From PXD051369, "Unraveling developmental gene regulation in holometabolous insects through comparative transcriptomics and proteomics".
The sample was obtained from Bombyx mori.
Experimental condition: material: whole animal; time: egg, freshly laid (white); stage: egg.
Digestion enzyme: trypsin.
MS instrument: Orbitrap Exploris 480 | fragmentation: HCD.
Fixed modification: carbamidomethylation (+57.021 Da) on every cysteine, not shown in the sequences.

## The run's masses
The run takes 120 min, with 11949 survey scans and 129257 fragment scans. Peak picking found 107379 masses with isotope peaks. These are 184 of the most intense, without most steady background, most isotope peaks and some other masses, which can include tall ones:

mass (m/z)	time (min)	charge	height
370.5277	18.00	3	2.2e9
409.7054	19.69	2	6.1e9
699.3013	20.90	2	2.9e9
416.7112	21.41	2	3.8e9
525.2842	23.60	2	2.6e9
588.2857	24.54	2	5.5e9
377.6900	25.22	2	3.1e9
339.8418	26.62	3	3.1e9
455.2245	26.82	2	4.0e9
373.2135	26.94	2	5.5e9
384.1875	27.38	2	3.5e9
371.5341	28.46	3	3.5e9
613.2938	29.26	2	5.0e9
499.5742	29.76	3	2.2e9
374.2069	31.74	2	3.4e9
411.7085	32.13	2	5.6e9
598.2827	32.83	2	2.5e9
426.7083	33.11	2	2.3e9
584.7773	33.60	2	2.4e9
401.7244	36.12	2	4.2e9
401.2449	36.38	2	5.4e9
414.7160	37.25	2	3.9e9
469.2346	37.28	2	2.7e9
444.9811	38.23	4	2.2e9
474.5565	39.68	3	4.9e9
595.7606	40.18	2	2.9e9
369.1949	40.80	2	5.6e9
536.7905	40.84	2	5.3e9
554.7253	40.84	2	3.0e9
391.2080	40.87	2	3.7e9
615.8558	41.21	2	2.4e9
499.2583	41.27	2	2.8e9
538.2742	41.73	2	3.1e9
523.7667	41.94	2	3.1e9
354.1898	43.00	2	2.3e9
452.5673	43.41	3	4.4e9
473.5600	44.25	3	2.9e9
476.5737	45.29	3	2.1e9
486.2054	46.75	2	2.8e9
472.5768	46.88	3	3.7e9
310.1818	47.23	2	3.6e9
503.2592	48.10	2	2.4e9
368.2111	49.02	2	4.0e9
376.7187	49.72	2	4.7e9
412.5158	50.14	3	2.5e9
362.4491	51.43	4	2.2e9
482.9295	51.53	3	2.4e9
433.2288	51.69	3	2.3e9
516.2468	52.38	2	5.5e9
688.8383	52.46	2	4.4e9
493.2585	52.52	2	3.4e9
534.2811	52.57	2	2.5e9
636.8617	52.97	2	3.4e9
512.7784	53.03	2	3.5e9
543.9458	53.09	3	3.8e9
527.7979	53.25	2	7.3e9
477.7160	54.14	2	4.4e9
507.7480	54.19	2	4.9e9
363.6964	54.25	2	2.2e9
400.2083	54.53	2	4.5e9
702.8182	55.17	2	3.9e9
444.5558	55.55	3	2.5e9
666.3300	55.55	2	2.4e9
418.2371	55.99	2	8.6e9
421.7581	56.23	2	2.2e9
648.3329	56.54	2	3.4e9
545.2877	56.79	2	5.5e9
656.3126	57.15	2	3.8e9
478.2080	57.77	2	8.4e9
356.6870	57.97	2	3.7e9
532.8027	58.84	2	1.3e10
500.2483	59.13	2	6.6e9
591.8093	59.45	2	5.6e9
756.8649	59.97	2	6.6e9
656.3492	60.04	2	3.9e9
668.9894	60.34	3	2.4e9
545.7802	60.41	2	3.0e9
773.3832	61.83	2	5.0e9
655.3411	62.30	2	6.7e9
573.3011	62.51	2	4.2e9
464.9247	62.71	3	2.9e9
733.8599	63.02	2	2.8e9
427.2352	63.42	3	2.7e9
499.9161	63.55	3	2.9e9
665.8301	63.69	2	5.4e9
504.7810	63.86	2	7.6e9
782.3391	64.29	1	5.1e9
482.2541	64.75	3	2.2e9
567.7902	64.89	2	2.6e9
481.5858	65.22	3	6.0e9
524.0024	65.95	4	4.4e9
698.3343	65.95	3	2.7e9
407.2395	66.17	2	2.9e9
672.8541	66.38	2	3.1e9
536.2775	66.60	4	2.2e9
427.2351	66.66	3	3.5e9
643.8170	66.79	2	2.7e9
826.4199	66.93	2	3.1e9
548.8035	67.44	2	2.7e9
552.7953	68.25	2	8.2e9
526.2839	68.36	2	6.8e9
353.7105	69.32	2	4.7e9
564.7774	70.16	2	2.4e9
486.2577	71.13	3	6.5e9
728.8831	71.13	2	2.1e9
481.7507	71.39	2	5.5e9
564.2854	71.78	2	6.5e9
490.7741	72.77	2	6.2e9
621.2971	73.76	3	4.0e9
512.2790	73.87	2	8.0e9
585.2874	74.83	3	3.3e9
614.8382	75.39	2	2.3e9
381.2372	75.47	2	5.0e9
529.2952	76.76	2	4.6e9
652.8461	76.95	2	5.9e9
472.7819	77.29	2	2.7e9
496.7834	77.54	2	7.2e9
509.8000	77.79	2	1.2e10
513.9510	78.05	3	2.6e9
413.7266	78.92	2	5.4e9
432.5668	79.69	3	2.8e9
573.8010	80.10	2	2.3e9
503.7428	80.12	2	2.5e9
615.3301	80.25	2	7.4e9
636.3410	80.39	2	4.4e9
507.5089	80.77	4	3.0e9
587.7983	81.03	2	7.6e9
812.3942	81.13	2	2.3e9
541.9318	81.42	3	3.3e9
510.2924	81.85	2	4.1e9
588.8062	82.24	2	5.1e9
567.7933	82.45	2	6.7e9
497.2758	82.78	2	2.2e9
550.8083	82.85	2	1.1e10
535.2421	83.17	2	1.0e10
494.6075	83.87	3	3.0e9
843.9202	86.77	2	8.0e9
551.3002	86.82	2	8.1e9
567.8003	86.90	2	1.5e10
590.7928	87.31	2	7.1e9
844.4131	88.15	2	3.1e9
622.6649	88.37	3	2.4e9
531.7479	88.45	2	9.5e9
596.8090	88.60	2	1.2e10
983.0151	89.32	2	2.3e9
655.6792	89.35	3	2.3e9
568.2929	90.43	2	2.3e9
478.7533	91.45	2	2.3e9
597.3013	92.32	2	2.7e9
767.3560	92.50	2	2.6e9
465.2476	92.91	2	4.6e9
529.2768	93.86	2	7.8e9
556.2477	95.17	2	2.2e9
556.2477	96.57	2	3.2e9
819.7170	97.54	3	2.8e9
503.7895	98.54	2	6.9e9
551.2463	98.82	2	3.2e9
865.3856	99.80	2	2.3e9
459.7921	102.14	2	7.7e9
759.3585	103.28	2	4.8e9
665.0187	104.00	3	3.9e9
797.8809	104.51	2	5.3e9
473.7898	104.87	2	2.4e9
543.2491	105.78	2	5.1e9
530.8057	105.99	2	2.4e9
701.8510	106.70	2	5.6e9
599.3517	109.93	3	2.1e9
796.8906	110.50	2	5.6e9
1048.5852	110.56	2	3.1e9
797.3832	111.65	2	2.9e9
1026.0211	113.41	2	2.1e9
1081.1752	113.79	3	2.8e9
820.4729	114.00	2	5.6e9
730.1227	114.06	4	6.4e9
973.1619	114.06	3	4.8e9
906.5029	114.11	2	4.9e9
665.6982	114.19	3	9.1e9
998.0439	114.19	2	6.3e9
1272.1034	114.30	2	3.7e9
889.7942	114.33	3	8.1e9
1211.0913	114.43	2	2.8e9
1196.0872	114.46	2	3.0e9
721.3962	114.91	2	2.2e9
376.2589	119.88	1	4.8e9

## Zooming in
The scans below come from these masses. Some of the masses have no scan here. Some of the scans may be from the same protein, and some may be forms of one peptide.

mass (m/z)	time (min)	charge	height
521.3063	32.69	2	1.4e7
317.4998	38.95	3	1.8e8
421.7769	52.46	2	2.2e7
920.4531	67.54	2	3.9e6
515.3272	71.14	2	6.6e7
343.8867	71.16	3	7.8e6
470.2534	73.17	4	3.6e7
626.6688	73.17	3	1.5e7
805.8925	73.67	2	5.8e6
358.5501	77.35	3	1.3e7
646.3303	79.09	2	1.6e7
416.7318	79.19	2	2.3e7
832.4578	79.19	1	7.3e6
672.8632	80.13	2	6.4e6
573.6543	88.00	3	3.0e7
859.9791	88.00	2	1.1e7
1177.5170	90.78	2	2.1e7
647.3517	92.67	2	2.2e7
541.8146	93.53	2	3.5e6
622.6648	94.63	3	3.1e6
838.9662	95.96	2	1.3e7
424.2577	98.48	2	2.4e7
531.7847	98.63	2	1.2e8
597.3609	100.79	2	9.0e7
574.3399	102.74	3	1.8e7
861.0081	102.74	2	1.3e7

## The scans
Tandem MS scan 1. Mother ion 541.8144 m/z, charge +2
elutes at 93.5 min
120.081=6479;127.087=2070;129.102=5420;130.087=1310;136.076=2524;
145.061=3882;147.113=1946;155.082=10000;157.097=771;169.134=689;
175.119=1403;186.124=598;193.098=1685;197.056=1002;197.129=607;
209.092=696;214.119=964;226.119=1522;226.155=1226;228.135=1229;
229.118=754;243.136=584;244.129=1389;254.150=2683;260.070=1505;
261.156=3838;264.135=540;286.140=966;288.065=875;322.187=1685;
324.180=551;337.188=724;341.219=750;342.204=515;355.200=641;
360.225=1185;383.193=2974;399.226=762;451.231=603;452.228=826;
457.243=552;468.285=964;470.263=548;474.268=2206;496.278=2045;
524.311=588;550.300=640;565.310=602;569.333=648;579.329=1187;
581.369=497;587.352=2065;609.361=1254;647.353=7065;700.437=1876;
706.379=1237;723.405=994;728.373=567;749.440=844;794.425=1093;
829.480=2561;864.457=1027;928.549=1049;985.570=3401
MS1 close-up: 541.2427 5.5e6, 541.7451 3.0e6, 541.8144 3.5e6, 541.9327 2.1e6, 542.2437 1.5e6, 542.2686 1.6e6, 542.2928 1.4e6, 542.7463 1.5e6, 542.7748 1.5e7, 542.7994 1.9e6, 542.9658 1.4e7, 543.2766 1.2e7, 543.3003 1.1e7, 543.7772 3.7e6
Proposed sequence: PGVELLNVNK (confidence 99%)
From: Large ribosomal subunit protein uL4 C-terminal domain-containing protein (692659, A0A8R2C6L3)
Fragment assignments: {"y1": 147.113, "y2": 261.156, "y3": 360.225, "y4": 474.268, "y5": 587.352, "y6": 700.437, "y7": 829.480, "y8": 928.549, "y9": 985.570, "b2": 155.082, "b3": 254.150, "b4": 383.193, "b5": 496.278, "b6": 609.361, "b7": 723.405, "y1-H2O": 129.102, "y1-NH3": 130.087, "y2-NH3": 244.129, "y4-NH3": 457.243, "b7-NH3": 706.379, "a2": 127.087, "a3": 226.155, "a4": 355.200, "a5": 468.285, "a6": 581.369, "internal GV": 157.097, "internal NV-CO": 186.124, "internal NV": 214.119, "internal LN": 228.135, "internal VE": 229.118, "internal EL": 243.136, "internal GVE": 286.140, "internal LLN": 341.219, "internal VEL": 342.204, "internal GVEL": 399.226, "internal ELLN": 470.263}

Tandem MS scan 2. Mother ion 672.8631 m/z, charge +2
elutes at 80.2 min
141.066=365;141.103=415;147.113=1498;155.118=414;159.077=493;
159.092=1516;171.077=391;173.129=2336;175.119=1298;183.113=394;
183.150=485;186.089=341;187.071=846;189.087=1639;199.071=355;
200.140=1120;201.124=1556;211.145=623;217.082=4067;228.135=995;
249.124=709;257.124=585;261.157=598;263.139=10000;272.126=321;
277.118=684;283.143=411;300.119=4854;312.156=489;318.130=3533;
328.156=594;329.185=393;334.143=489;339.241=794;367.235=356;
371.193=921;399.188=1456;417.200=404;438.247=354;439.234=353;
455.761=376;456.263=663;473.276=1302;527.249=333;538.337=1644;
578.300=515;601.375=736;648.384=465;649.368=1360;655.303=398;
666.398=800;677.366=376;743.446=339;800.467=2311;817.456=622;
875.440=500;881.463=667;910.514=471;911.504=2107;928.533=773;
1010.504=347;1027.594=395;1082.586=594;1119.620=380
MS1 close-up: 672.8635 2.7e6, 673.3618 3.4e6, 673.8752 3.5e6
Proposed sequence: SETVQGAAKPLPF (confidence 99%)
From: Large ribosomal subunit protein uL4 C-terminal domain-containing protein (692659, A0A8R2C6L3)
Fragment assignments: {"y2": 263.139, "y4": 473.276, "y5": 601.375, "y7": 743.446, "y8": 800.467, "y9": 928.533, "y10": 1027.594, "b2": 217.082, "b3": 318.130, "b4": 417.200, "b11": 1082.586, "y9-NH3": 911.504, "b2-H2O": 199.071, "b3-H2O": 300.119, "b4-H2O": 399.188, "b5-H2O": 527.249, "b7-H2O": 655.303, "a2": 189.087, "internal TV-CO": 173.129, "internal TV-H2O": 183.113, "internal PL-CO": 183.150, "internal QG": 186.089, "internal AK": 200.140, "internal TV": 201.124, "internal PL": 211.145, "internal VQ": 228.135, "internal QGA": 257.124, "internal TVQ": 329.185, "internal KPL": 339.241}

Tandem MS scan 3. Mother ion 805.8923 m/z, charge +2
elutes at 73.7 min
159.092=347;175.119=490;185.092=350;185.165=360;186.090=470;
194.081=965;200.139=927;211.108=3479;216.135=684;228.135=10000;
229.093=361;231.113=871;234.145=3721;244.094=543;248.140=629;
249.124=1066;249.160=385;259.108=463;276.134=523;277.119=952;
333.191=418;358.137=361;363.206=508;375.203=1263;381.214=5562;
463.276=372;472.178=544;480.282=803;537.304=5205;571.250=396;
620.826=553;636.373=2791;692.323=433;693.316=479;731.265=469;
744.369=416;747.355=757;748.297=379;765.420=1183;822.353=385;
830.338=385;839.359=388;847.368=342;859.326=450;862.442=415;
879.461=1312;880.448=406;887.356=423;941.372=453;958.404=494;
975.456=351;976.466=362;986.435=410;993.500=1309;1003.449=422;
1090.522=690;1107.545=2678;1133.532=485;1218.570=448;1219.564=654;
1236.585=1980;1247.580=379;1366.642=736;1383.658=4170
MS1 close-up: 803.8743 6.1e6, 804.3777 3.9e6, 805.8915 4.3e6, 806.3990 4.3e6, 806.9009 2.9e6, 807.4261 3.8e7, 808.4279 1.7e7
Proposed sequence: VQFENNNEVGVFSK (confidence 99%)
From: Eukaryotic translation initiation factor 6 (733105, Q1HQ59)
Fragment assignments: {"y2": 234.145, "y3": 381.214, "y4": 480.282, "y5": 537.304, "y6": 636.373, "y7": 765.420, "y8": 879.461, "y9": 993.500, "y10": 1107.545, "y11": 1236.585, "y12": 1383.658, "b2": 228.135, "b3": 375.203, "y2-H2O": 216.135, "y3-H2O": 363.206, "y10-NH3": 1090.522, "y11-H2O": 1218.570, "y11-NH3": 1219.564, "y12-NH3": 1366.642, "y13-H2O^2+": 747.355, "b2-NH3": 211.108, "a2": 200.139, "internal NN": 229.093, "internal EN": 244.094, "internal QF-CO": 248.140, "internal FE-CO": 249.124, "internal FE-H2O": 259.108, "internal QF": 276.134, "internal FE": 277.119, "internal ENN": 358.137, "internal ENNN": 472.178}

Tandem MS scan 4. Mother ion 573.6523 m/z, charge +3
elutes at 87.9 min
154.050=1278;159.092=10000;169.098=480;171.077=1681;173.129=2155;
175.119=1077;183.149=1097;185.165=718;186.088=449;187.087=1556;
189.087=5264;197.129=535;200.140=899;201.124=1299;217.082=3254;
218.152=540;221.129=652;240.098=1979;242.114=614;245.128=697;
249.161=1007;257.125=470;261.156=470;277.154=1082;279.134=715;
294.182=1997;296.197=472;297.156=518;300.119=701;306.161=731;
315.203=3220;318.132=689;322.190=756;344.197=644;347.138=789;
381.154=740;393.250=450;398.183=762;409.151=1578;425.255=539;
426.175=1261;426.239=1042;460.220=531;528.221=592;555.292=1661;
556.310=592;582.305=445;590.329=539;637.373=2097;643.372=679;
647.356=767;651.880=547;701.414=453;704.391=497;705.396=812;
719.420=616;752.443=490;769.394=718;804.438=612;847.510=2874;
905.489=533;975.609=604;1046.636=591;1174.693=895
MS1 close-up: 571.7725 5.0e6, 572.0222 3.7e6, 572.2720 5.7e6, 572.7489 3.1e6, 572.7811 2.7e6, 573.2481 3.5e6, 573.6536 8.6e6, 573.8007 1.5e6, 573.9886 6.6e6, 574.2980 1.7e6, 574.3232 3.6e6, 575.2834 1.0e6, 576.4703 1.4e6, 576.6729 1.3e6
Compared with scan 2, the neutral mass is about 374.22 Da heavier. Recurring here: that scan's b2 and b3. Moved by the same mass: that scan's y2 to 637.373 (y5 here), y4 to 847.510 (y7 here), y5 to 975.609 (y8 here), y8 to 1174.693 (y11 here).
Proposed sequence: SETVQGAAKPLPFVFK (confidence 99%)
From: Large ribosomal subunit protein uL4 C-terminal domain-containing protein (692659, A0A8R2C6L3)
Fragment assignments: {"y2": 294.182, "y3": 393.250, "y3^2+": 197.129, "y5": 637.373, "y7": 847.510, "y8": 975.609, "y9": 1046.636, "y11": 1174.693, "y12^2+": 651.880, "y13^2+": 701.414, "b2": 217.082, "b3": 318.132, "b12^2+": 590.329, "y2-NH3": 277.154, "y12-NH3^2+": 643.372, "b3-H2O": 300.119, "b5-NH3": 528.221, "b14-H2O^2+": 704.391, "a2": 189.087, "internal QGA": 257.125, "internal PFV": 344.197}

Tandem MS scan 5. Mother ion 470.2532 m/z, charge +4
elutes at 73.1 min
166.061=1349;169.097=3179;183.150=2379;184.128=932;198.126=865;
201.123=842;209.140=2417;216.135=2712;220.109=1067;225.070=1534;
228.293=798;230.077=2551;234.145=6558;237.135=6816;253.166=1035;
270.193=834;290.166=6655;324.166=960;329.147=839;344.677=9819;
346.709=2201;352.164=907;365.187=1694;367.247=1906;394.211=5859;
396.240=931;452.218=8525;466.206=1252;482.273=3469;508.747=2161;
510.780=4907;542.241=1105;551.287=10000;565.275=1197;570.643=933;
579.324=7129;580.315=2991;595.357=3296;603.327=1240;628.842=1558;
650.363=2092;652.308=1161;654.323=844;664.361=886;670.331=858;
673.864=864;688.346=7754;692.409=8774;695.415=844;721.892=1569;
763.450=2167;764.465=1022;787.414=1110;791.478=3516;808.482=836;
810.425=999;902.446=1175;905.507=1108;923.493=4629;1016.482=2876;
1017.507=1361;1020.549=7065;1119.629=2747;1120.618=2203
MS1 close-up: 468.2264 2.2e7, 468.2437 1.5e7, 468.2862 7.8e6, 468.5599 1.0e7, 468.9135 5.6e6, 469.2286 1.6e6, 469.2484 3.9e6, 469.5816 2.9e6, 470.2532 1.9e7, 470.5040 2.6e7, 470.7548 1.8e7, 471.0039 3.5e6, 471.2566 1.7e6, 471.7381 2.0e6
Proposed sequence: APIRPDLVNDVHVSMSK (confidence 99%)
From: Large ribosomal subunit protein uL4 C-terminal domain-containing protein (692659, A0A8R2C6L3)
Fragment assignments: {"y2": 234.145, "y3": 365.187, "y4": 452.218, "y5": 551.287, "y6": 688.346, "y6^2+": 344.677, "y7": 787.414, "y7^2+": 394.211, "y8": 902.446, "y9": 1016.482, "y9^2+": 508.747, "y15^3+": 570.643, "b2": 169.097, "b6": 650.363, "b7": 763.450, "b12^2+": 664.361, "y2-H2O": 216.135, "y6-H2O": 670.331, "internal VH-CO": 209.140, "internal ND": 230.077, "internal VH": 237.135, "internal IR": 270.193, "internal HVS": 324.166, "internal VND": 329.147, "internal DVH": 352.164, "internal PIR": 367.247, "internal NDVH": 466.206, "internal IRPD": 482.273, "internal PIRPD": 579.324, "internal PIRPDL": 692.409}

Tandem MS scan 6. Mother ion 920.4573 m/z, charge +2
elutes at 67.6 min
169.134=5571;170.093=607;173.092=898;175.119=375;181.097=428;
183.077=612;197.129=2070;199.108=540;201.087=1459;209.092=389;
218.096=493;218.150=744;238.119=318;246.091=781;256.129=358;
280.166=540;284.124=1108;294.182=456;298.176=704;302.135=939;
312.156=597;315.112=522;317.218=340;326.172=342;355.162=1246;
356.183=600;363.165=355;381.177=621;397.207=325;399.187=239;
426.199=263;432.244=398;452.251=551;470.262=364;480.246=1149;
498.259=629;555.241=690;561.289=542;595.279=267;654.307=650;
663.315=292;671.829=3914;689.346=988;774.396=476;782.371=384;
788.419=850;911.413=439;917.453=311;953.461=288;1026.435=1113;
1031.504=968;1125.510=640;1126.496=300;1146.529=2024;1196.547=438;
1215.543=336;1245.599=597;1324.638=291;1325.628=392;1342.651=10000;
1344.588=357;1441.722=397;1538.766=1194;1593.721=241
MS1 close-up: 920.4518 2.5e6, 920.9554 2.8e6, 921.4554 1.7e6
Proposed sequence: EATPVPVDNEVQEDVAK (confidence 99%)
From: SH3 domain-binding glutamic acid-rich protein homolog (101738976, A0A8R1WH59)
Fragment assignments: {"y2": 218.150, "y3": 317.218, "y4": 432.244, "y5": 561.289, "y6": 689.346, "y7": 788.419, "y8": 917.453, "y9": 1031.504, "y10": 1146.529, "y11": 1245.599, "y12": 1342.651, "y12^2+": 671.829, "y13": 1441.722, "y14": 1538.766, "b2": 201.087, "b3": 302.135, "b4": 399.187, "b5": 498.259, "y12-H2O": 1324.638, "y12-NH3": 1325.628, "y12-NH3^2+": 663.315, "b2-H2O": 183.077, "b3-H2O": 284.124, "b4-H2O": 381.177, "b5-H2O": 480.246, "a2": 173.092, "a5": 470.262, "internal PV-CO": 169.134, "internal TP-H2O": 181.097, "internal PV": 197.129, "internal TP": 199.108, "internal TPV-H2O": 280.166, "internal PVP": 294.182, "internal TPV": 298.176, "internal PVD": 312.156, "internal PVDN": 426.199, "internal PVDNE": 555.241, "internal PVDNEV": 654.307}

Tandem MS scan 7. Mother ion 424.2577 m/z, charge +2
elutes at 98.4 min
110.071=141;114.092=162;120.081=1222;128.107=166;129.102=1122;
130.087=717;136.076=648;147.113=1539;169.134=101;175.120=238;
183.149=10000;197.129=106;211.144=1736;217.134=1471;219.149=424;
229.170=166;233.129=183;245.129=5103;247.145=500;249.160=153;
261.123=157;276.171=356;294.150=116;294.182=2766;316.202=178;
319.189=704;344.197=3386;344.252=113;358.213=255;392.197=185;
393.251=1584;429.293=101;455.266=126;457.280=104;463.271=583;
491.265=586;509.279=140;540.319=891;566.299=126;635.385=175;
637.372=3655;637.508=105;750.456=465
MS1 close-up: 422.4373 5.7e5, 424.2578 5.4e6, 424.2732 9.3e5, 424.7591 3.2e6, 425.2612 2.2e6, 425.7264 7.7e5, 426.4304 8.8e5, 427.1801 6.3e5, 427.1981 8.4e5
Relative to scan 4, this peptide measures about 871.43 Da lighter. The peaks in common include that scan's y2, y3 and y5.
Proposed sequence: PLPFVFK (confidence 99%)
From: Large ribosomal subunit protein uL4 C-terminal domain-containing protein (692659, A0A8R2C6L3)
Fragment assignments: {"y1": 147.113, "y2": 294.182, "y3": 393.251, "y4": 540.319, "y5": 637.372, "y5^2+": 319.189, "y6": 750.456, "b2": 211.144, "b4": 455.266, "y1-H2O": 129.102, "y1-NH3": 130.087, "y2-H2O": 276.171, "a2": 183.149, "internal PF-CO": 217.134, "internal FV-CO": 219.149, "internal PF": 245.129, "internal FV": 247.145, "internal PFV": 344.197, "internal LPF": 358.213, "internal LPFV": 457.280, "internal PFVF": 491.265, "imm F": 120.081}

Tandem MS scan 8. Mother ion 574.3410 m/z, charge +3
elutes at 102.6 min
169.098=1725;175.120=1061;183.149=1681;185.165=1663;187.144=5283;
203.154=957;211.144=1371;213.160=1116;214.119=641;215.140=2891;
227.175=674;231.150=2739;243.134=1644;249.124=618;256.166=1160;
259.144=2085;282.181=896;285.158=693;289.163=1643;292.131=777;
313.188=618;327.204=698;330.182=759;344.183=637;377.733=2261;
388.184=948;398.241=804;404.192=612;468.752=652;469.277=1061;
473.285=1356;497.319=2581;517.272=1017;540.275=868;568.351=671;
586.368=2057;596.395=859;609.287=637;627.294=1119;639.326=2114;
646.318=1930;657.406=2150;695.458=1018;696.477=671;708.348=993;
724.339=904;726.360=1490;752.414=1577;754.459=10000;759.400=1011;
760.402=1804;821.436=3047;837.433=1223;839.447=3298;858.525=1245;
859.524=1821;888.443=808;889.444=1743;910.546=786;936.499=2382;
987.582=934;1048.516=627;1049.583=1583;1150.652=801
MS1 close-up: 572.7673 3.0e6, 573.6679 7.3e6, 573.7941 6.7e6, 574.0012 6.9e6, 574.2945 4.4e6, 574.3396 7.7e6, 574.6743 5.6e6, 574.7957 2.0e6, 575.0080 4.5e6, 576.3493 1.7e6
Proposed sequence: AALAAAVAATGVPALVQAR (confidence 99%)
From: Large ribosomal subunit protein uL4 C-terminal domain-containing protein (692659, A0A8R2C6L3)
Fragment assignments: {"y1": 175.120, "y4": 473.285, "y5": 586.368, "y6": 657.406, "y7": 754.459, "y7^2+": 377.733, "y9": 910.546, "b3": 256.166, "b4": 327.204, "b5": 398.241, "b6": 469.277, "b7": 568.351, "internal AAA": 214.119, "internal PAL": 282.181, "internal AAAV": 313.188}
Probably co-isolated: TLELLYQYVVPKPR, 3+, precursor 573.67. Ions: b2 215.140, b3 344.183, y4 497.319, y6 695.458, y7 858.525

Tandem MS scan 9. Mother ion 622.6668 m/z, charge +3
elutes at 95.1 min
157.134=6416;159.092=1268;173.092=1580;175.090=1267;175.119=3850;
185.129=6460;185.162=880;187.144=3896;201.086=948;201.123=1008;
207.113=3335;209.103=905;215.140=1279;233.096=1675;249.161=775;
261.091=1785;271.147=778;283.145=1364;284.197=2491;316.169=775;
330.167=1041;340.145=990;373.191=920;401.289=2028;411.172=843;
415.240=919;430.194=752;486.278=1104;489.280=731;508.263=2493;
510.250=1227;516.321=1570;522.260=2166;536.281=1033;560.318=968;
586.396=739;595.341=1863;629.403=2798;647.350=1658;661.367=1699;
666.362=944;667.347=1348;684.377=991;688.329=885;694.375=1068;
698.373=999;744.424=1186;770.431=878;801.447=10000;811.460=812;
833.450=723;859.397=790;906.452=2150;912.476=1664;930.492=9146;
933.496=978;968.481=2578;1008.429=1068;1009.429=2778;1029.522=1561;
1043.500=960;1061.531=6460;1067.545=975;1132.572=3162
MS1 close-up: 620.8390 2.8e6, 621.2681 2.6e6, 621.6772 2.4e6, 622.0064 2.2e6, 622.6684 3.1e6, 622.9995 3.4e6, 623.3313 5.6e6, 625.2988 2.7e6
Proposed sequence: QTIAGNVLVGSYTALSNR isolated at M+2 (confidence 70%); else QTIAGN[+0.9840]VLVGSYTALSNR isolated at M+1 (confidence 5%); else Q[+0.9840]TIAGNVLVGSYTALSNR isolated at M+1 (confidence 5%)
The 1 Da shift has two readings: isotope or deamidation.
From: Eukaryotic translation initiation factor 6 (733105, Q1HQ59), if the peptide is right
Fragment assignments under the best match: {"y1": 175.119, "y4": 489.280, "y5": 560.318, "y6": 661.367, "y9": 968.481, "y10": 1067.545, "b7": 684.377, "b7-H2O": 666.362, "b7-NH3": 667.347}

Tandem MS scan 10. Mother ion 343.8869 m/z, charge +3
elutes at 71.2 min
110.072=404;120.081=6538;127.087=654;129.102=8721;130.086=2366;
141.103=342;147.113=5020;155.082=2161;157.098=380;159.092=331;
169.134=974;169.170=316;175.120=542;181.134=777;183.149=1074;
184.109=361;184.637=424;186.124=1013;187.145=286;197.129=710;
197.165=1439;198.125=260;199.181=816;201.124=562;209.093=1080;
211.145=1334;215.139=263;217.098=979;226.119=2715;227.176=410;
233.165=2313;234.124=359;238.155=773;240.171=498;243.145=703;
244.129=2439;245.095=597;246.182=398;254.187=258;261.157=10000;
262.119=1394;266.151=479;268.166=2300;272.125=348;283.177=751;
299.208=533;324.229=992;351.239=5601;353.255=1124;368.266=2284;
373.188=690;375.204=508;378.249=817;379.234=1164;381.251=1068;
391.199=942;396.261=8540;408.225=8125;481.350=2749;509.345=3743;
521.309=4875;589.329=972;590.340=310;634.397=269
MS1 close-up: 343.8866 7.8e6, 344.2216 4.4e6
Proposed sequence: KGPLIIFNK (confidence 99%)
From: Large ribosomal subunit protein uL4 C-terminal domain-containing protein (692659, A0A8R2C6L3)
Fragment assignments: {"y1": 147.113, "y2": 261.157, "y3": 408.225, "y4": 521.309, "y5": 634.397, "b2": 186.124, "b3": 283.177, "b4": 396.261, "b5": 509.345, "y1-H2O": 129.102, "y1-NH3": 130.086, "y2-H2O": 243.145, "y2-NH3": 244.129, "y3-NH3": 391.199, "b3-NH3": 266.151, "b4-H2O": 378.249, "b4-NH3": 379.234, "a4": 368.266, "a5": 481.350, "internal GP-CO": 127.087, "internal GP": 155.082, "internal PL-CO": 183.149, "internal LI-CO": 199.181, "internal PL": 211.145, "internal LI": 227.176, "internal FN-CO": 234.124, "internal FN": 262.119, "internal GPL": 268.166, "internal PLI": 324.229, "internal IFN": 375.204, "internal GPLI": 381.251, "imm F": 120.081}

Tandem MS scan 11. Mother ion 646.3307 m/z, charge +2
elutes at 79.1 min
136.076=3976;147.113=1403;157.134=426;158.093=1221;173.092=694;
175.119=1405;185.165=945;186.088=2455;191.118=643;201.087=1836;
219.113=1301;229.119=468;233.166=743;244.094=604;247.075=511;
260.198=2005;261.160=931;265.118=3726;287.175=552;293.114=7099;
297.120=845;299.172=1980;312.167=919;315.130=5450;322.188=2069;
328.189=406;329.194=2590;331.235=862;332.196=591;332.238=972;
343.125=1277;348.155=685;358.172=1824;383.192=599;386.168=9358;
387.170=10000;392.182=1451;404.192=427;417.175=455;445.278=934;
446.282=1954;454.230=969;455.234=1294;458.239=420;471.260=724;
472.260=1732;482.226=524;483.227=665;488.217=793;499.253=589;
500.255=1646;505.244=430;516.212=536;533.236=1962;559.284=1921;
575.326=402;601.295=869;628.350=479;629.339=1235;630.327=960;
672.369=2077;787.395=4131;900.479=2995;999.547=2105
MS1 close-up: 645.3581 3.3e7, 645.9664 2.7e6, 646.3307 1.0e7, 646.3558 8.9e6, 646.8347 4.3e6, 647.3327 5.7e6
Proposed sequence: YEVIDITEPGR (confidence 99%)
From: SH3 domain-binding glutamic acid-rich protein homolog (101738976, A0A8R1WH59)
Fragment assignments: {"y1": 175.119, "y3": 329.194, "y4": 458.239, "y5": 559.284, "y6": 672.369, "y7": 787.395, "y8": 900.479, "y9": 999.547, "b2": 293.114, "b3": 392.182, "y1-NH3": 158.093, "y3-NH3": 312.167, "a2": 265.118, "internal VID": 328.189, "imm Y": 136.076}

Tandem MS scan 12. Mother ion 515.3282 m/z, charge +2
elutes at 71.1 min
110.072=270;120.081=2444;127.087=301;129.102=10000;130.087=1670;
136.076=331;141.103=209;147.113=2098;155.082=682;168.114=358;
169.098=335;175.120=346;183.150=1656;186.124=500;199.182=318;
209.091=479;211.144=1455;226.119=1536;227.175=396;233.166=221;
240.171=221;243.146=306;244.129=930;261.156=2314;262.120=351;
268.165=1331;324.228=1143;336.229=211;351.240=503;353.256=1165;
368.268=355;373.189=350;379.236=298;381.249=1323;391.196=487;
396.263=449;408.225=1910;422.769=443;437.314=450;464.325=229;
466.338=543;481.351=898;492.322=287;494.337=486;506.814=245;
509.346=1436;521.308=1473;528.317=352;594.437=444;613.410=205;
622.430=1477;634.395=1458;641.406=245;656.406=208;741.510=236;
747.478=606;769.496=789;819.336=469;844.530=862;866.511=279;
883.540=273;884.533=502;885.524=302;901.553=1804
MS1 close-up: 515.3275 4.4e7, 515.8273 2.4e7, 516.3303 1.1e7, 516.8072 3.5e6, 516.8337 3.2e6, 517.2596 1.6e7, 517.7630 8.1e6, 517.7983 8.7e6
Same neutral mass as scan 10, at another charge and at about the same time. Shared peaks include scan 10's b2, b4, b5, y1, y2, y3, y4 and y5.
Proposed sequence: KGPLIIFNK (confidence 99%)
From: Large ribosomal subunit protein uL4 C-terminal domain-containing protein (692659, A0A8R2C6L3)
Fragment assignments: {"y1": 147.113, "y2": 261.156, "y3": 408.225, "y4": 521.308, "y5": 634.395, "y6": 747.478, "y7": 844.530, "y7^2+": 422.769, "y8": 901.553, "b2": 186.124, "b4": 396.263, "b5": 509.346, "b6": 622.430, "b7": 769.496, "b8": 883.540, "y1-H2O": 129.102, "y1-NH3": 130.087, "y2-H2O": 243.146, "y2-NH3": 244.129, "y3-NH3": 391.196, "y8-NH3": 884.533, "b2-H2O": 168.114, "b2-NH3": 169.098, "b4-NH3": 379.236, "b5-NH3": 492.322, "b8-NH3": 866.511, "a4": 368.268, "a5": 481.351, "a6": 594.437, "p-NH3^2+": 506.814, "internal GP-CO": 127.087, "internal GP": 155.082, "internal PL-CO": 183.150, "internal LI-CO": 199.182, "internal PL": 211.144, "internal LI": 227.175, "internal FN": 262.120, "internal GPL": 268.165, "internal PLI": 324.228, "internal GPLI": 381.249, "internal PLII": 437.314, "imm F": 120.081}

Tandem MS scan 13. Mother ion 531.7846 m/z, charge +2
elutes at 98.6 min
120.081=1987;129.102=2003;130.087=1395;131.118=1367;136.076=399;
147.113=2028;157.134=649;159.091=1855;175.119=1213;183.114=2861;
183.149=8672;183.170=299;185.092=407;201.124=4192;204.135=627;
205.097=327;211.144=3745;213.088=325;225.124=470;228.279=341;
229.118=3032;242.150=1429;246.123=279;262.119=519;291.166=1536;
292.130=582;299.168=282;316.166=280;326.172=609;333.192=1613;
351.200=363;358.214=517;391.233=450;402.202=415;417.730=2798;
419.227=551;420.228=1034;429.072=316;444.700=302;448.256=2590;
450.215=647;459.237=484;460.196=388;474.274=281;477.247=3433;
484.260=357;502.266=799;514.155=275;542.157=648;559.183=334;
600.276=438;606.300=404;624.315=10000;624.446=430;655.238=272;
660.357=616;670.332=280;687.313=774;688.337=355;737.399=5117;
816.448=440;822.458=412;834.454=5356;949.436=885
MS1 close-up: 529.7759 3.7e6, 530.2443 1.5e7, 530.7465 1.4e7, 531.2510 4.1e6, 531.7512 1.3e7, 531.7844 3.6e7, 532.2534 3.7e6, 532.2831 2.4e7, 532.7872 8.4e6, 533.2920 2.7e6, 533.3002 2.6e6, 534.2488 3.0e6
Proposed sequence: LDPLFGSWK (confidence 99%)
From: Large ribosomal subunit protein uL4 C-terminal domain-containing protein (692659, A0A8R2C6L3)
Fragment assignments: {"y1": 147.113, "y2": 333.192, "y3": 420.228, "y4": 477.247, "y5": 624.315, "y6": 737.399, "y7": 834.454, "y7^2+": 417.730, "b2": 229.118, "b3": 326.172, "y1-H2O": 129.102, "y1-NH3": 130.087, "y2-NH3": 316.166, "y4-H2O": 459.237, "y5-H2O": 606.300, "y7-H2O": 816.448, "a2": 201.124, "internal PL-CO": 183.149, "internal DP-CO": 185.092, "internal FG": 205.097, "internal PL": 211.144, "internal DP": 213.088, "internal FGS": 292.130, "internal PLF": 358.214, "internal PLFGS": 502.266, "imm F": 120.081, "imm W": 159.091}

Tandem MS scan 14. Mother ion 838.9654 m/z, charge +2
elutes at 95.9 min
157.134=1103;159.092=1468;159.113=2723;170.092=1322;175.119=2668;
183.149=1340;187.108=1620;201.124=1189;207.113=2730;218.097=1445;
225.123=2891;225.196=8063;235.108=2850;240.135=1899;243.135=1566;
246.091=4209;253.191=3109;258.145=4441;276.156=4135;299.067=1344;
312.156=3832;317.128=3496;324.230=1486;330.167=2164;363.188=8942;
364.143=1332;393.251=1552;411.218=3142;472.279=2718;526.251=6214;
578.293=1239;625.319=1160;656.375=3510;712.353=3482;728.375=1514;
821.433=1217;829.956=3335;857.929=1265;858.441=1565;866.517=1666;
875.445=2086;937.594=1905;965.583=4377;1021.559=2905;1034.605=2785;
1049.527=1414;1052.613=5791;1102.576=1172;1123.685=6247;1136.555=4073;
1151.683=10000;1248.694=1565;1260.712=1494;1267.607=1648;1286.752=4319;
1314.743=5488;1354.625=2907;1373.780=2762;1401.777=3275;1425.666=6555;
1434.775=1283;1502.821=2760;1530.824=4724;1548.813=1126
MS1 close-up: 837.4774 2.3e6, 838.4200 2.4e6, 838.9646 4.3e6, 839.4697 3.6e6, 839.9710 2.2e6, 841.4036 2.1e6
Proposed sequence: [+42.0106]-SLSVARPLVSVYSEK (confidence 99%)
From: Large ribosomal subunit protein uL4 C-terminal domain-containing protein (692659, A0A8R2C6L3)
Fragment assignments: {"y2": 276.156, "y3": 363.188, "y4": 526.251, "y5": 625.319, "y6": 712.353, "y9": 1021.559, "y11": 1248.694, "b2": 243.135, "b3": 330.167, "b6": 656.375, "b8": 866.517, "b9": 965.583, "b10": 1052.613, "b11": 1151.683, "b12": 1314.743, "b13": 1401.777, "b14": 1530.824, "y2-H2O": 258.145, "b2-H2O": 225.123, "b3-H2O": 312.156, "b10-H2O": 1034.605, "a11": 1123.685, "a12": 1286.752, "a13": 1373.780, "a14": 1502.821, "p-H2O^2+": 829.956, "internal SV-CO": 159.113, "internal SV": 187.108, "internal LS": 201.124}

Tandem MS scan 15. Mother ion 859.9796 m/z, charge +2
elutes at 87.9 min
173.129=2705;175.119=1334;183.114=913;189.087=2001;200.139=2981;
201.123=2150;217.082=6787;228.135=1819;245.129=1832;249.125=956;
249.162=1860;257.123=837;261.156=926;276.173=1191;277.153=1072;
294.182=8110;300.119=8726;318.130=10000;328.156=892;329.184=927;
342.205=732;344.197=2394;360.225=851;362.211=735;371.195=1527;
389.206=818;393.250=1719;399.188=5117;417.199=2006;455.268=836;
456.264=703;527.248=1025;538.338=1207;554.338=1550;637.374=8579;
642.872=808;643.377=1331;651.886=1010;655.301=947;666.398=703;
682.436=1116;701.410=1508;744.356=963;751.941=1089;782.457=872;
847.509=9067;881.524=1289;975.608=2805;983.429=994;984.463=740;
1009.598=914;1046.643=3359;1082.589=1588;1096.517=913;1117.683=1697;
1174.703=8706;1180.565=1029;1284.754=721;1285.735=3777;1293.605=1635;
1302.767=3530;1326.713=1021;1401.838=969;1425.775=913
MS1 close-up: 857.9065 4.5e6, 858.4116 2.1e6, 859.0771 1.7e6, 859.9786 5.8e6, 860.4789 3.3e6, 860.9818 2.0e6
The same neutral mass as scan 4, in a different charge state and at about the same time. Shared peaks include scan 4's y3, y5, y7, y8, y9, y11, y12^2+ and y13^2+.
Proposed sequence: SETVQGAAKPLPFVFK (confidence 99%)
From: Large ribosomal subunit protein uL4 C-terminal domain-containing protein (692659, A0A8R2C6L3)
Fragment assignments: {"y2": 294.182, "y3": 393.250, "y5": 637.374, "y7": 847.509, "y8": 975.608, "y9": 1046.643, "y10": 1117.683, "y11": 1174.703, "y12": 1302.767, "y12^2+": 651.886, "y13": 1401.838, "y13^2+": 701.410, "y14^2+": 751.941, "b2": 217.082, "b3": 318.130, "b4": 417.199, "b8": 744.356, "b11": 1082.589, "b13": 1326.713, "b14": 1425.775, "y2-H2O": 276.173, "y2-NH3": 277.153, "y12-NH3": 1285.735, "y12-NH3^2+": 643.377, "b3-H2O": 300.119, "b4-H2O": 399.188, "b5-H2O": 527.248, "b7-H2O": 655.301, "a2": 189.087, "a4": 389.206, "internal TV-CO": 173.129, "internal TV-H2O": 183.114, "internal AK": 200.139, "internal TV": 201.123, "internal VQ": 228.135, "internal PF": 245.129, "internal TVQ": 329.184, "internal PFV": 344.197, "internal PLPF": 455.268, "internal PLPFV": 554.338}

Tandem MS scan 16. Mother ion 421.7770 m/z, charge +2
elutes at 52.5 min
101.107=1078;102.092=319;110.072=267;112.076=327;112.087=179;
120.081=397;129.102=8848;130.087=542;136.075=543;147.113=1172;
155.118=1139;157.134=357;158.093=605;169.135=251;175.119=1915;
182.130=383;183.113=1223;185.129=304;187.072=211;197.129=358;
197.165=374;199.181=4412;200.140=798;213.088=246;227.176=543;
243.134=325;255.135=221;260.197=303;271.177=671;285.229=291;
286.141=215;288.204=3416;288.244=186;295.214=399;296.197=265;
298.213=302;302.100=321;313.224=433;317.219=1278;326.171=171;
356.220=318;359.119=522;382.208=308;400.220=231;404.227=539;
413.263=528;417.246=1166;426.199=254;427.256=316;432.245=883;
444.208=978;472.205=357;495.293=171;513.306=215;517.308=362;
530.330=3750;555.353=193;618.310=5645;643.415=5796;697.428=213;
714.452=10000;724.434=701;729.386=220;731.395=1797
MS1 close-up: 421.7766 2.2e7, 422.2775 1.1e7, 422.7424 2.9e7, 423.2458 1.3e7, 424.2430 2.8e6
Proposed sequence: KAILELR (confidence 99%)
From: Large ribosomal subunit protein uL4 C-terminal domain-containing protein (692659, A0A8R2C6L3)
Fragment assignments: {"y1": 175.119, "y2": 288.204, "y3": 417.246, "y4": 530.330, "y5": 643.415, "y6": 714.452, "b2": 200.140, "b3": 313.224, "b5": 555.353, "y1-NH3": 158.093, "y2-NH3": 271.177, "y3-NH3": 400.220, "y4-NH3": 513.306, "y6-NH3": 697.428, "b2-H2O": 182.130, "b2-NH3": 183.113, "b3-H2O": 295.214, "b3-NH3": 296.197, "a1": 101.107, "a3": 285.229, "p-NH3^2+": 413.263, "internal AI-CO": 157.134, "internal AI": 185.129, "internal IL-CO": 199.181, "internal IL": 227.176, "internal LE": 243.134, "internal AIL": 298.213, "internal ILE": 356.220, "internal AILE": 427.256, "imm R-NH3": 112.087}

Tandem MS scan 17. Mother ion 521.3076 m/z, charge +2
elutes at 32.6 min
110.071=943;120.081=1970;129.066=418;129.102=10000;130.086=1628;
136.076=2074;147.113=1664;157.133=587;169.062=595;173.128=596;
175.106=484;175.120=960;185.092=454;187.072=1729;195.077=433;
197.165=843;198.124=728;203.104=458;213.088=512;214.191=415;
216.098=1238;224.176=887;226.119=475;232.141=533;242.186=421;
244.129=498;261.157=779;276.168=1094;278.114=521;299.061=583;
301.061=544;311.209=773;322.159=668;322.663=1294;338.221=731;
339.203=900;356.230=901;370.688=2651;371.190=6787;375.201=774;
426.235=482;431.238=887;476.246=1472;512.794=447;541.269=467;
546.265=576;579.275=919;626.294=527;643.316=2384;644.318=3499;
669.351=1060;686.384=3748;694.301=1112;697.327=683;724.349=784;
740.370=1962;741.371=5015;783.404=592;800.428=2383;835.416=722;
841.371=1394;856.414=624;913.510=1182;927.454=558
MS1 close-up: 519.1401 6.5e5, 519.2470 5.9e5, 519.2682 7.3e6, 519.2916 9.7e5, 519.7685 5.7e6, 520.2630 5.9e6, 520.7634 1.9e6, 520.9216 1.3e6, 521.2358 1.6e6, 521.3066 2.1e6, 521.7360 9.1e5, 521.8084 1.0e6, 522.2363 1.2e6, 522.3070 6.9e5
Proposed sequence: KLNPLTNNK (confidence 99%)
From: Large ribosomal subunit protein uL4 C-terminal domain-containing protein (692659, A0A8R2C6L3)
Fragment assignments: {"y1": 147.113, "y2": 261.157, "y3": 375.201, "y4": 476.246, "y6": 686.384, "y7": 800.428, "y8": 913.510, "b2": 242.186, "b3": 356.230, "y1-H2O": 129.102, "y1-NH3": 130.086, "y2-NH3": 244.129, "y6-NH3": 669.351, "y7-NH3": 783.404, "b2-H2O": 224.176, "b3-H2O": 338.221, "b3-NH3": 339.203, "a2": 214.191, "p-NH3^2+": 512.794, "internal NPLT": 426.235}
Probably co-isolated: EGIPPDQQR, 2+, precursor 520.26. Ions: y1 175.120, b2 187.072, y3 431.238, y4 546.265, y5 643.316, y6 740.370

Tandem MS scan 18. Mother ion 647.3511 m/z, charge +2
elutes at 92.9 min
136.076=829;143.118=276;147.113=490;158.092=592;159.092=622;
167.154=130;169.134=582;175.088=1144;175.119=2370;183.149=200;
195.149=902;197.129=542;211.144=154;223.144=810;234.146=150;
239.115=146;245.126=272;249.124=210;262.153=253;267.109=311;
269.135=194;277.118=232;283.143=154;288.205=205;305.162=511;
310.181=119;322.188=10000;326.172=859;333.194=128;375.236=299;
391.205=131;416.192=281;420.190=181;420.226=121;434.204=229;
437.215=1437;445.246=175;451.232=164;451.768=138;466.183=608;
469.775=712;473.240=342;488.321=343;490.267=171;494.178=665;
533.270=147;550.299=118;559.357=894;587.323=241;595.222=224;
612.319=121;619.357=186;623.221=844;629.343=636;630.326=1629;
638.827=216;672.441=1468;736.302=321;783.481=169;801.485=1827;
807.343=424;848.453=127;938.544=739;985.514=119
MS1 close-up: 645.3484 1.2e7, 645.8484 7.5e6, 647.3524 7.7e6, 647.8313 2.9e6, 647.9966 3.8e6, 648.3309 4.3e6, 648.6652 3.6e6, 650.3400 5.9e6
Proposed sequence: not identified

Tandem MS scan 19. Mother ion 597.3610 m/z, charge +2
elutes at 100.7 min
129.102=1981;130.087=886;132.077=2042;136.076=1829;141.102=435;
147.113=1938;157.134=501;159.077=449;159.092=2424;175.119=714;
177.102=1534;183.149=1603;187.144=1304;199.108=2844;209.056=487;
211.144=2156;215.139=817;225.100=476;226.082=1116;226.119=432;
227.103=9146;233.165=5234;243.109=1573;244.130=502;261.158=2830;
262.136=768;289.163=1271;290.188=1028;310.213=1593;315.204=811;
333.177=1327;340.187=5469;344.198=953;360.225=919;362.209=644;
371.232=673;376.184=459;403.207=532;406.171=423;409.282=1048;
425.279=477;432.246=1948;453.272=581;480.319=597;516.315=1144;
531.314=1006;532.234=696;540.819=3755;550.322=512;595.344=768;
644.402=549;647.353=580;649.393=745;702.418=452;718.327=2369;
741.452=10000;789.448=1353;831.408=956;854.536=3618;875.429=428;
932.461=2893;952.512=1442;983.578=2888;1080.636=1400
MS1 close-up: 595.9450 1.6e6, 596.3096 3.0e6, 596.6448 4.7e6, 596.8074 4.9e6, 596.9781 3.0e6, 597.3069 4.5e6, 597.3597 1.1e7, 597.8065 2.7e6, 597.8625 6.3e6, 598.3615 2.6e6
Proposed sequence: IPELPLVVADK (confidence 99%)
From: Large ribosomal subunit protein uL4 C-terminal domain-containing protein (692659, A0A8R2C6L3)
Fragment assignments: {"y1": 147.113, "y3": 333.177, "y4": 432.246, "y5": 531.314, "y6": 644.402, "y7": 741.452, "y7^2+": 371.232, "y8": 854.536, "y9": 983.578, "y10": 1080.636, "y10^2+": 540.819, "b2": 211.144, "b3": 340.187, "b4": 453.272, "b5": 550.322, "y1-H2O": 129.102, "y1-NH3": 130.087, "y2-H2O": 244.130, "a2": 183.149, "a4": 425.279, "internal PLV": 310.213, "internal PLVV": 409.282, "internal PLVVA": 480.319, "internal PLVVAD": 595.344, "internal PELPLV": 649.393}
Probably co-isolated: FITLWENNR, 2+, precursor 596.81. Ions: y1 175.119, b2 261.158, y2 289.163, b3 362.209, y3 403.207, y5 718.327, y6 831.408, y7 932.461

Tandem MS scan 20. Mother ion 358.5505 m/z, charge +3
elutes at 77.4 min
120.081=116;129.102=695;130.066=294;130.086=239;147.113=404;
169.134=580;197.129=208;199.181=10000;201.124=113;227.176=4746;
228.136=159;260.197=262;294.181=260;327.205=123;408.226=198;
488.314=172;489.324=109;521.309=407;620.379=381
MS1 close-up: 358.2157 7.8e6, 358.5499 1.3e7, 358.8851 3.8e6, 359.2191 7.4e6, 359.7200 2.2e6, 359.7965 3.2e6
Proposed sequence: LKAWSDILK (confidence 90%)
From: Large ribosomal subunit protein uL4 C-terminal domain-containing protein (692659, A0A8R2C6L3)
Fragment assignments: {"y1": 147.113, "y2": 260.197, "y4": 488.314, "y1-H2O": 129.102, "y1-NH3": 130.086, "y7-NH3^2+": 408.226}

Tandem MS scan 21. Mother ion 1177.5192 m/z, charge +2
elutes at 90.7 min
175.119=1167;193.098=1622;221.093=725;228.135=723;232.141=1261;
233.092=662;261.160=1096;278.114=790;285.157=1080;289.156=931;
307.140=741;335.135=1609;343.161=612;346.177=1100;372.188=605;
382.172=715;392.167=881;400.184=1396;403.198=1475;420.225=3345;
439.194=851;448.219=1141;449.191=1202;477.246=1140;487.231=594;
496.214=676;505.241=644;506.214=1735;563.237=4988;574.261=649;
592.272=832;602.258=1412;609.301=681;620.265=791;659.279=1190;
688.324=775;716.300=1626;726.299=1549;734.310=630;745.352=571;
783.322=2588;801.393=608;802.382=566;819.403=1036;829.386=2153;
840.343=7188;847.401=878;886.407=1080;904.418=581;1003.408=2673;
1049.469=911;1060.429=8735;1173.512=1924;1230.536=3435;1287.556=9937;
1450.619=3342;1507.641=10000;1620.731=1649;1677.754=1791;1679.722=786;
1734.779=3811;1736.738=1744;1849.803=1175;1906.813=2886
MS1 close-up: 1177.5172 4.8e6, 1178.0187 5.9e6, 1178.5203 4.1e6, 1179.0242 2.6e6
Proposed sequence: GYGGLGDGGLGYGGLGYGGYGGGCGR (confidence 75%)
Fragment assignments: {"y1": 175.119, "y2": 232.141, "y4": 449.191, "y5": 506.214, "y6": 563.237, "y7": 726.299, "y8": 783.322, "y9": 840.343, "y10": 1003.408, "y11": 1060.429, "y12": 1173.512, "y13": 1230.536, "y14": 1287.556, "y15": 1450.619, "y16": 1507.641, "y17": 1620.731, "y18": 1677.754, "y19": 1734.779, "y20": 1849.803, "y21": 1906.813, "b2": 221.093, "b3": 278.114, "b4": 335.135, "b5": 448.219, "b6": 505.241, "b7": 620.265, "b9": 734.310, "b10": 847.401, "b11": 904.418, "b6-H2O": 487.231, "b7-H2O": 602.258, "b8-H2O": 659.279, "b9-H2O": 716.300, "b10-H2O": 829.386, "b11-H2O": 886.407, "b12-H2O": 1049.469, "a2": 193.098, "a4": 307.140, "a5": 420.225, "a6": 477.246, "a7": 592.272, "a10": 819.403, "internal GGL": 228.135, "internal GGLG": 285.157, "internal GLGD": 343.161}

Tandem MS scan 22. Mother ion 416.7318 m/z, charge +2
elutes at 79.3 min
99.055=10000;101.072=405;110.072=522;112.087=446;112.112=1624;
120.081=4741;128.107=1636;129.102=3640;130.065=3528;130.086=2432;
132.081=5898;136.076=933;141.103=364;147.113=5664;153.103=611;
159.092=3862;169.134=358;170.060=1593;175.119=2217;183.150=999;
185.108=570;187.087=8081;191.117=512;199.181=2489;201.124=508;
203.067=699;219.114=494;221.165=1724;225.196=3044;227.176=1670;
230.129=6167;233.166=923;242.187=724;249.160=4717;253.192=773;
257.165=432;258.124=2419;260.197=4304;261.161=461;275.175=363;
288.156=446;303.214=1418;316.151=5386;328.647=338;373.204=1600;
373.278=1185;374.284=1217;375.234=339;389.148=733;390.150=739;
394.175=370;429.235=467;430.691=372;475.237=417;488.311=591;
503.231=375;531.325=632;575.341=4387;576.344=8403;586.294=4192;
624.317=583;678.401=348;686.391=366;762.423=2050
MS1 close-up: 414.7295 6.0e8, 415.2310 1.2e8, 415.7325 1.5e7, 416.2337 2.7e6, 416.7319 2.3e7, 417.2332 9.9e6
Relative to scan 20, this peptide measures about 241.18 Da lighter. Shared peaks include scan 20's y1, y2 and y4.
Proposed sequence: AWSDILK (confidence 95%)
From: Large ribosomal subunit protein uL4 C-terminal domain-containing protein (692659, A0A8R2C6L3)
Fragment assignments: {"y1": 147.113, "y2": 260.197, "y3": 373.278, "y4": 488.311, "y5": 575.341, "b2": 258.124, "y1-H2O": 129.102, "y1-NH3": 130.086, "y2-H2O": 242.187, "a2": 230.129, "internal SDI": 316.151, "internal WSD": 389.148, "internal SDIL": 429.235, "imm W": 159.092}

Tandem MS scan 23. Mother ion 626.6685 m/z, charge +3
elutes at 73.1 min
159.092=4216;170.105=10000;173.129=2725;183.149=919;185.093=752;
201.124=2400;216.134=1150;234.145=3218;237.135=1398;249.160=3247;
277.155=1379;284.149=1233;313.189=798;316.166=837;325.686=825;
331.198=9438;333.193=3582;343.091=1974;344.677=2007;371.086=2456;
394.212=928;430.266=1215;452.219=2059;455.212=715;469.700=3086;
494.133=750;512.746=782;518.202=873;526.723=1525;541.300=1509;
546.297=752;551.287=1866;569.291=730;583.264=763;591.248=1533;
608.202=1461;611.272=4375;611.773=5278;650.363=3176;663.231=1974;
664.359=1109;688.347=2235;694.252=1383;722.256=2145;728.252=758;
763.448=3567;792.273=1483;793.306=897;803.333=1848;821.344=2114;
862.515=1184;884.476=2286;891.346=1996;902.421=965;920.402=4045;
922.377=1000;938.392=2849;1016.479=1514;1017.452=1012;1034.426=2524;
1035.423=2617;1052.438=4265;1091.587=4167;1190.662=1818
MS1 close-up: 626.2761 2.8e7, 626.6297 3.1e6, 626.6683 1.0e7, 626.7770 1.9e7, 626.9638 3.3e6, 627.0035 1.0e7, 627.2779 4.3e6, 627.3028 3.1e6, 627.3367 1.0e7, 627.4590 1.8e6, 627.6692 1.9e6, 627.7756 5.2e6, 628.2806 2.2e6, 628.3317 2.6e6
The same neutral mass as scan 5, in a different charge state and at about the same time. The peaks in common include scan 5's b12^2+, y2, y4, y5, y6, y6^2+, y7^2+ and y9.
Proposed sequence: APIRPDLVNDVHVSMSK (confidence 99%)
From: Large ribosomal subunit protein uL4 C-terminal domain-containing protein (692659, A0A8R2C6L3)
Fragment assignments: {"y2": 234.145, "y4": 452.219, "y5": 551.287, "y6": 688.347, "y6^2+": 344.677, "y7^2+": 394.212, "y9": 1016.479, "b6": 650.363, "b6^2+": 325.686, "b7": 763.448, "b8": 862.515, "b10": 1091.587, "b10^2+": 546.297, "b11": 1190.662, "b12^2+": 664.359, "y2-H2O": 216.134, "internal HVSM": 455.212}

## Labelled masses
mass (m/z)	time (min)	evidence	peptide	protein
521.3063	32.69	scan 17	KLNPLTNNK	Large ribosomal subunit protein uL4 C-terminal domain-containing protein (A0A8R2C6L3)
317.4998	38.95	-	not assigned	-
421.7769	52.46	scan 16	KAILELR	Large ribosomal subunit protein uL4 C-terminal domain-containing protein (A0A8R2C6L3)
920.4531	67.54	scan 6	EATPVPVDNEVQEDVAK	SH3 domain-binding glutamic acid-rich protein homolog (A0A8R1WH59)
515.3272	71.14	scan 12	KGPLIIFNK	Large ribosomal subunit protein uL4 C-terminal domain-containing protein (A0A8R2C6L3)
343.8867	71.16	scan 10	KGPLIIFNK	Large ribosomal subunit protein uL4 C-terminal domain-containing protein (A0A8R2C6L3)
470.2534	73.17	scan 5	APIRPDLVNDVHVSMSK	Large ribosomal subunit protein uL4 C-terminal domain-containing protein (A0A8R2C6L3)
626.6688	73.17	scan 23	APIRPDLVNDVHVSMSK	Large ribosomal subunit protein uL4 C-terminal domain-containing protein (A0A8R2C6L3)
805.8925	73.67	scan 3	VQFENNNEVGVFSK	Eukaryotic translation initiation factor 6 (Q1HQ59)
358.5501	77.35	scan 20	LKAWSDILK	Large ribosomal subunit protein uL4 C-terminal domain-containing protein (A0A8R2C6L3)
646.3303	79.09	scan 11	YEVIDITEPGR	SH3 domain-binding glutamic acid-rich protein homolog (A0A8R1WH59)
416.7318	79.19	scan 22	AWSDILK	Large ribosomal subunit protein uL4 C-terminal domain-containing protein (A0A8R2C6L3)
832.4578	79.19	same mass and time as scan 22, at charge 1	AWSDILK	Large ribosomal subunit protein uL4 C-terminal domain-containing protein (A0A8R2C6L3)
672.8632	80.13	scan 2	SETVQGAAKPLPF	Large ribosomal subunit protein uL4 C-terminal domain-containing protein (A0A8R2C6L3)
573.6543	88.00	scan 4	SETVQGAAKPLPFVFK	Large ribosomal subunit protein uL4 C-terminal domain-containing protein (A0A8R2C6L3)
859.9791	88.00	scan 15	SETVQGAAKPLPFVFK	Large ribosomal subunit protein uL4 C-terminal domain-containing protein (A0A8R2C6L3)
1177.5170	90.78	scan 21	GYGGLGDGGLGYGGLGYGGYGGGCGR (uncertain)	-
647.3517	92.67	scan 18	not assigned	-
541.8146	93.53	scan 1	PGVELLNVNK	Large ribosomal subunit protein uL4 C-terminal domain-containing protein (A0A8R2C6L3)
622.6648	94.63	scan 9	QTIAGNVLVGSYTALSNR isolated at M+2 (uncertain)	Eukaryotic translation initiation factor 6 (Q1HQ59), if the peptide is right
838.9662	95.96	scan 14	[+42.0106]-SLSVARPLVSVYSEK	Large ribosomal subunit protein uL4 C-terminal domain-containing protein (A0A8R2C6L3)
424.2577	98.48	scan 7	PLPFVFK	Large ribosomal subunit protein uL4 C-terminal domain-containing protein (A0A8R2C6L3)
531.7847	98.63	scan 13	LDPLFGSWK	Large ribosomal subunit protein uL4 C-terminal domain-containing protein (A0A8R2C6L3)
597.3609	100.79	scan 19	IPELPLVVADK	Large ribosomal subunit protein uL4 C-terminal domain-containing protein (A0A8R2C6L3)
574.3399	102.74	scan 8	AALAAAVAATGVPALVQAR	Large ribosomal subunit protein uL4 C-terminal domain-containing protein (A0A8R2C6L3)
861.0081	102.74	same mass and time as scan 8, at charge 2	AALAAAVAATGVPALVQAR	Large ribosomal subunit protein uL4 C-terminal domain-containing protein (A0A8R2C6L3)

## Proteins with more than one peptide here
- Scans 1, 2, 4, 5, 7, 8, 10, 12, 13, 14, 15, 16, 17, 19, 20, 22 and 23: 14 peptides of Large ribosomal subunit protein uL4 C-terminal domain-containing protein (692659, A0A8R2C6L3). These scans cover residues 2-49, 125-143, 150-160, 177-185, 208-216, 228-237, 263-271, 318-326 and 341-347 of its 434 residues.
- Scans 6 and 11: 2 peptides of SH3 domain-binding glutamic acid-rich protein homolog (101738976, A0A8R1WH59). These scans cover residues 34-44 and 178-194 of its 286 residues.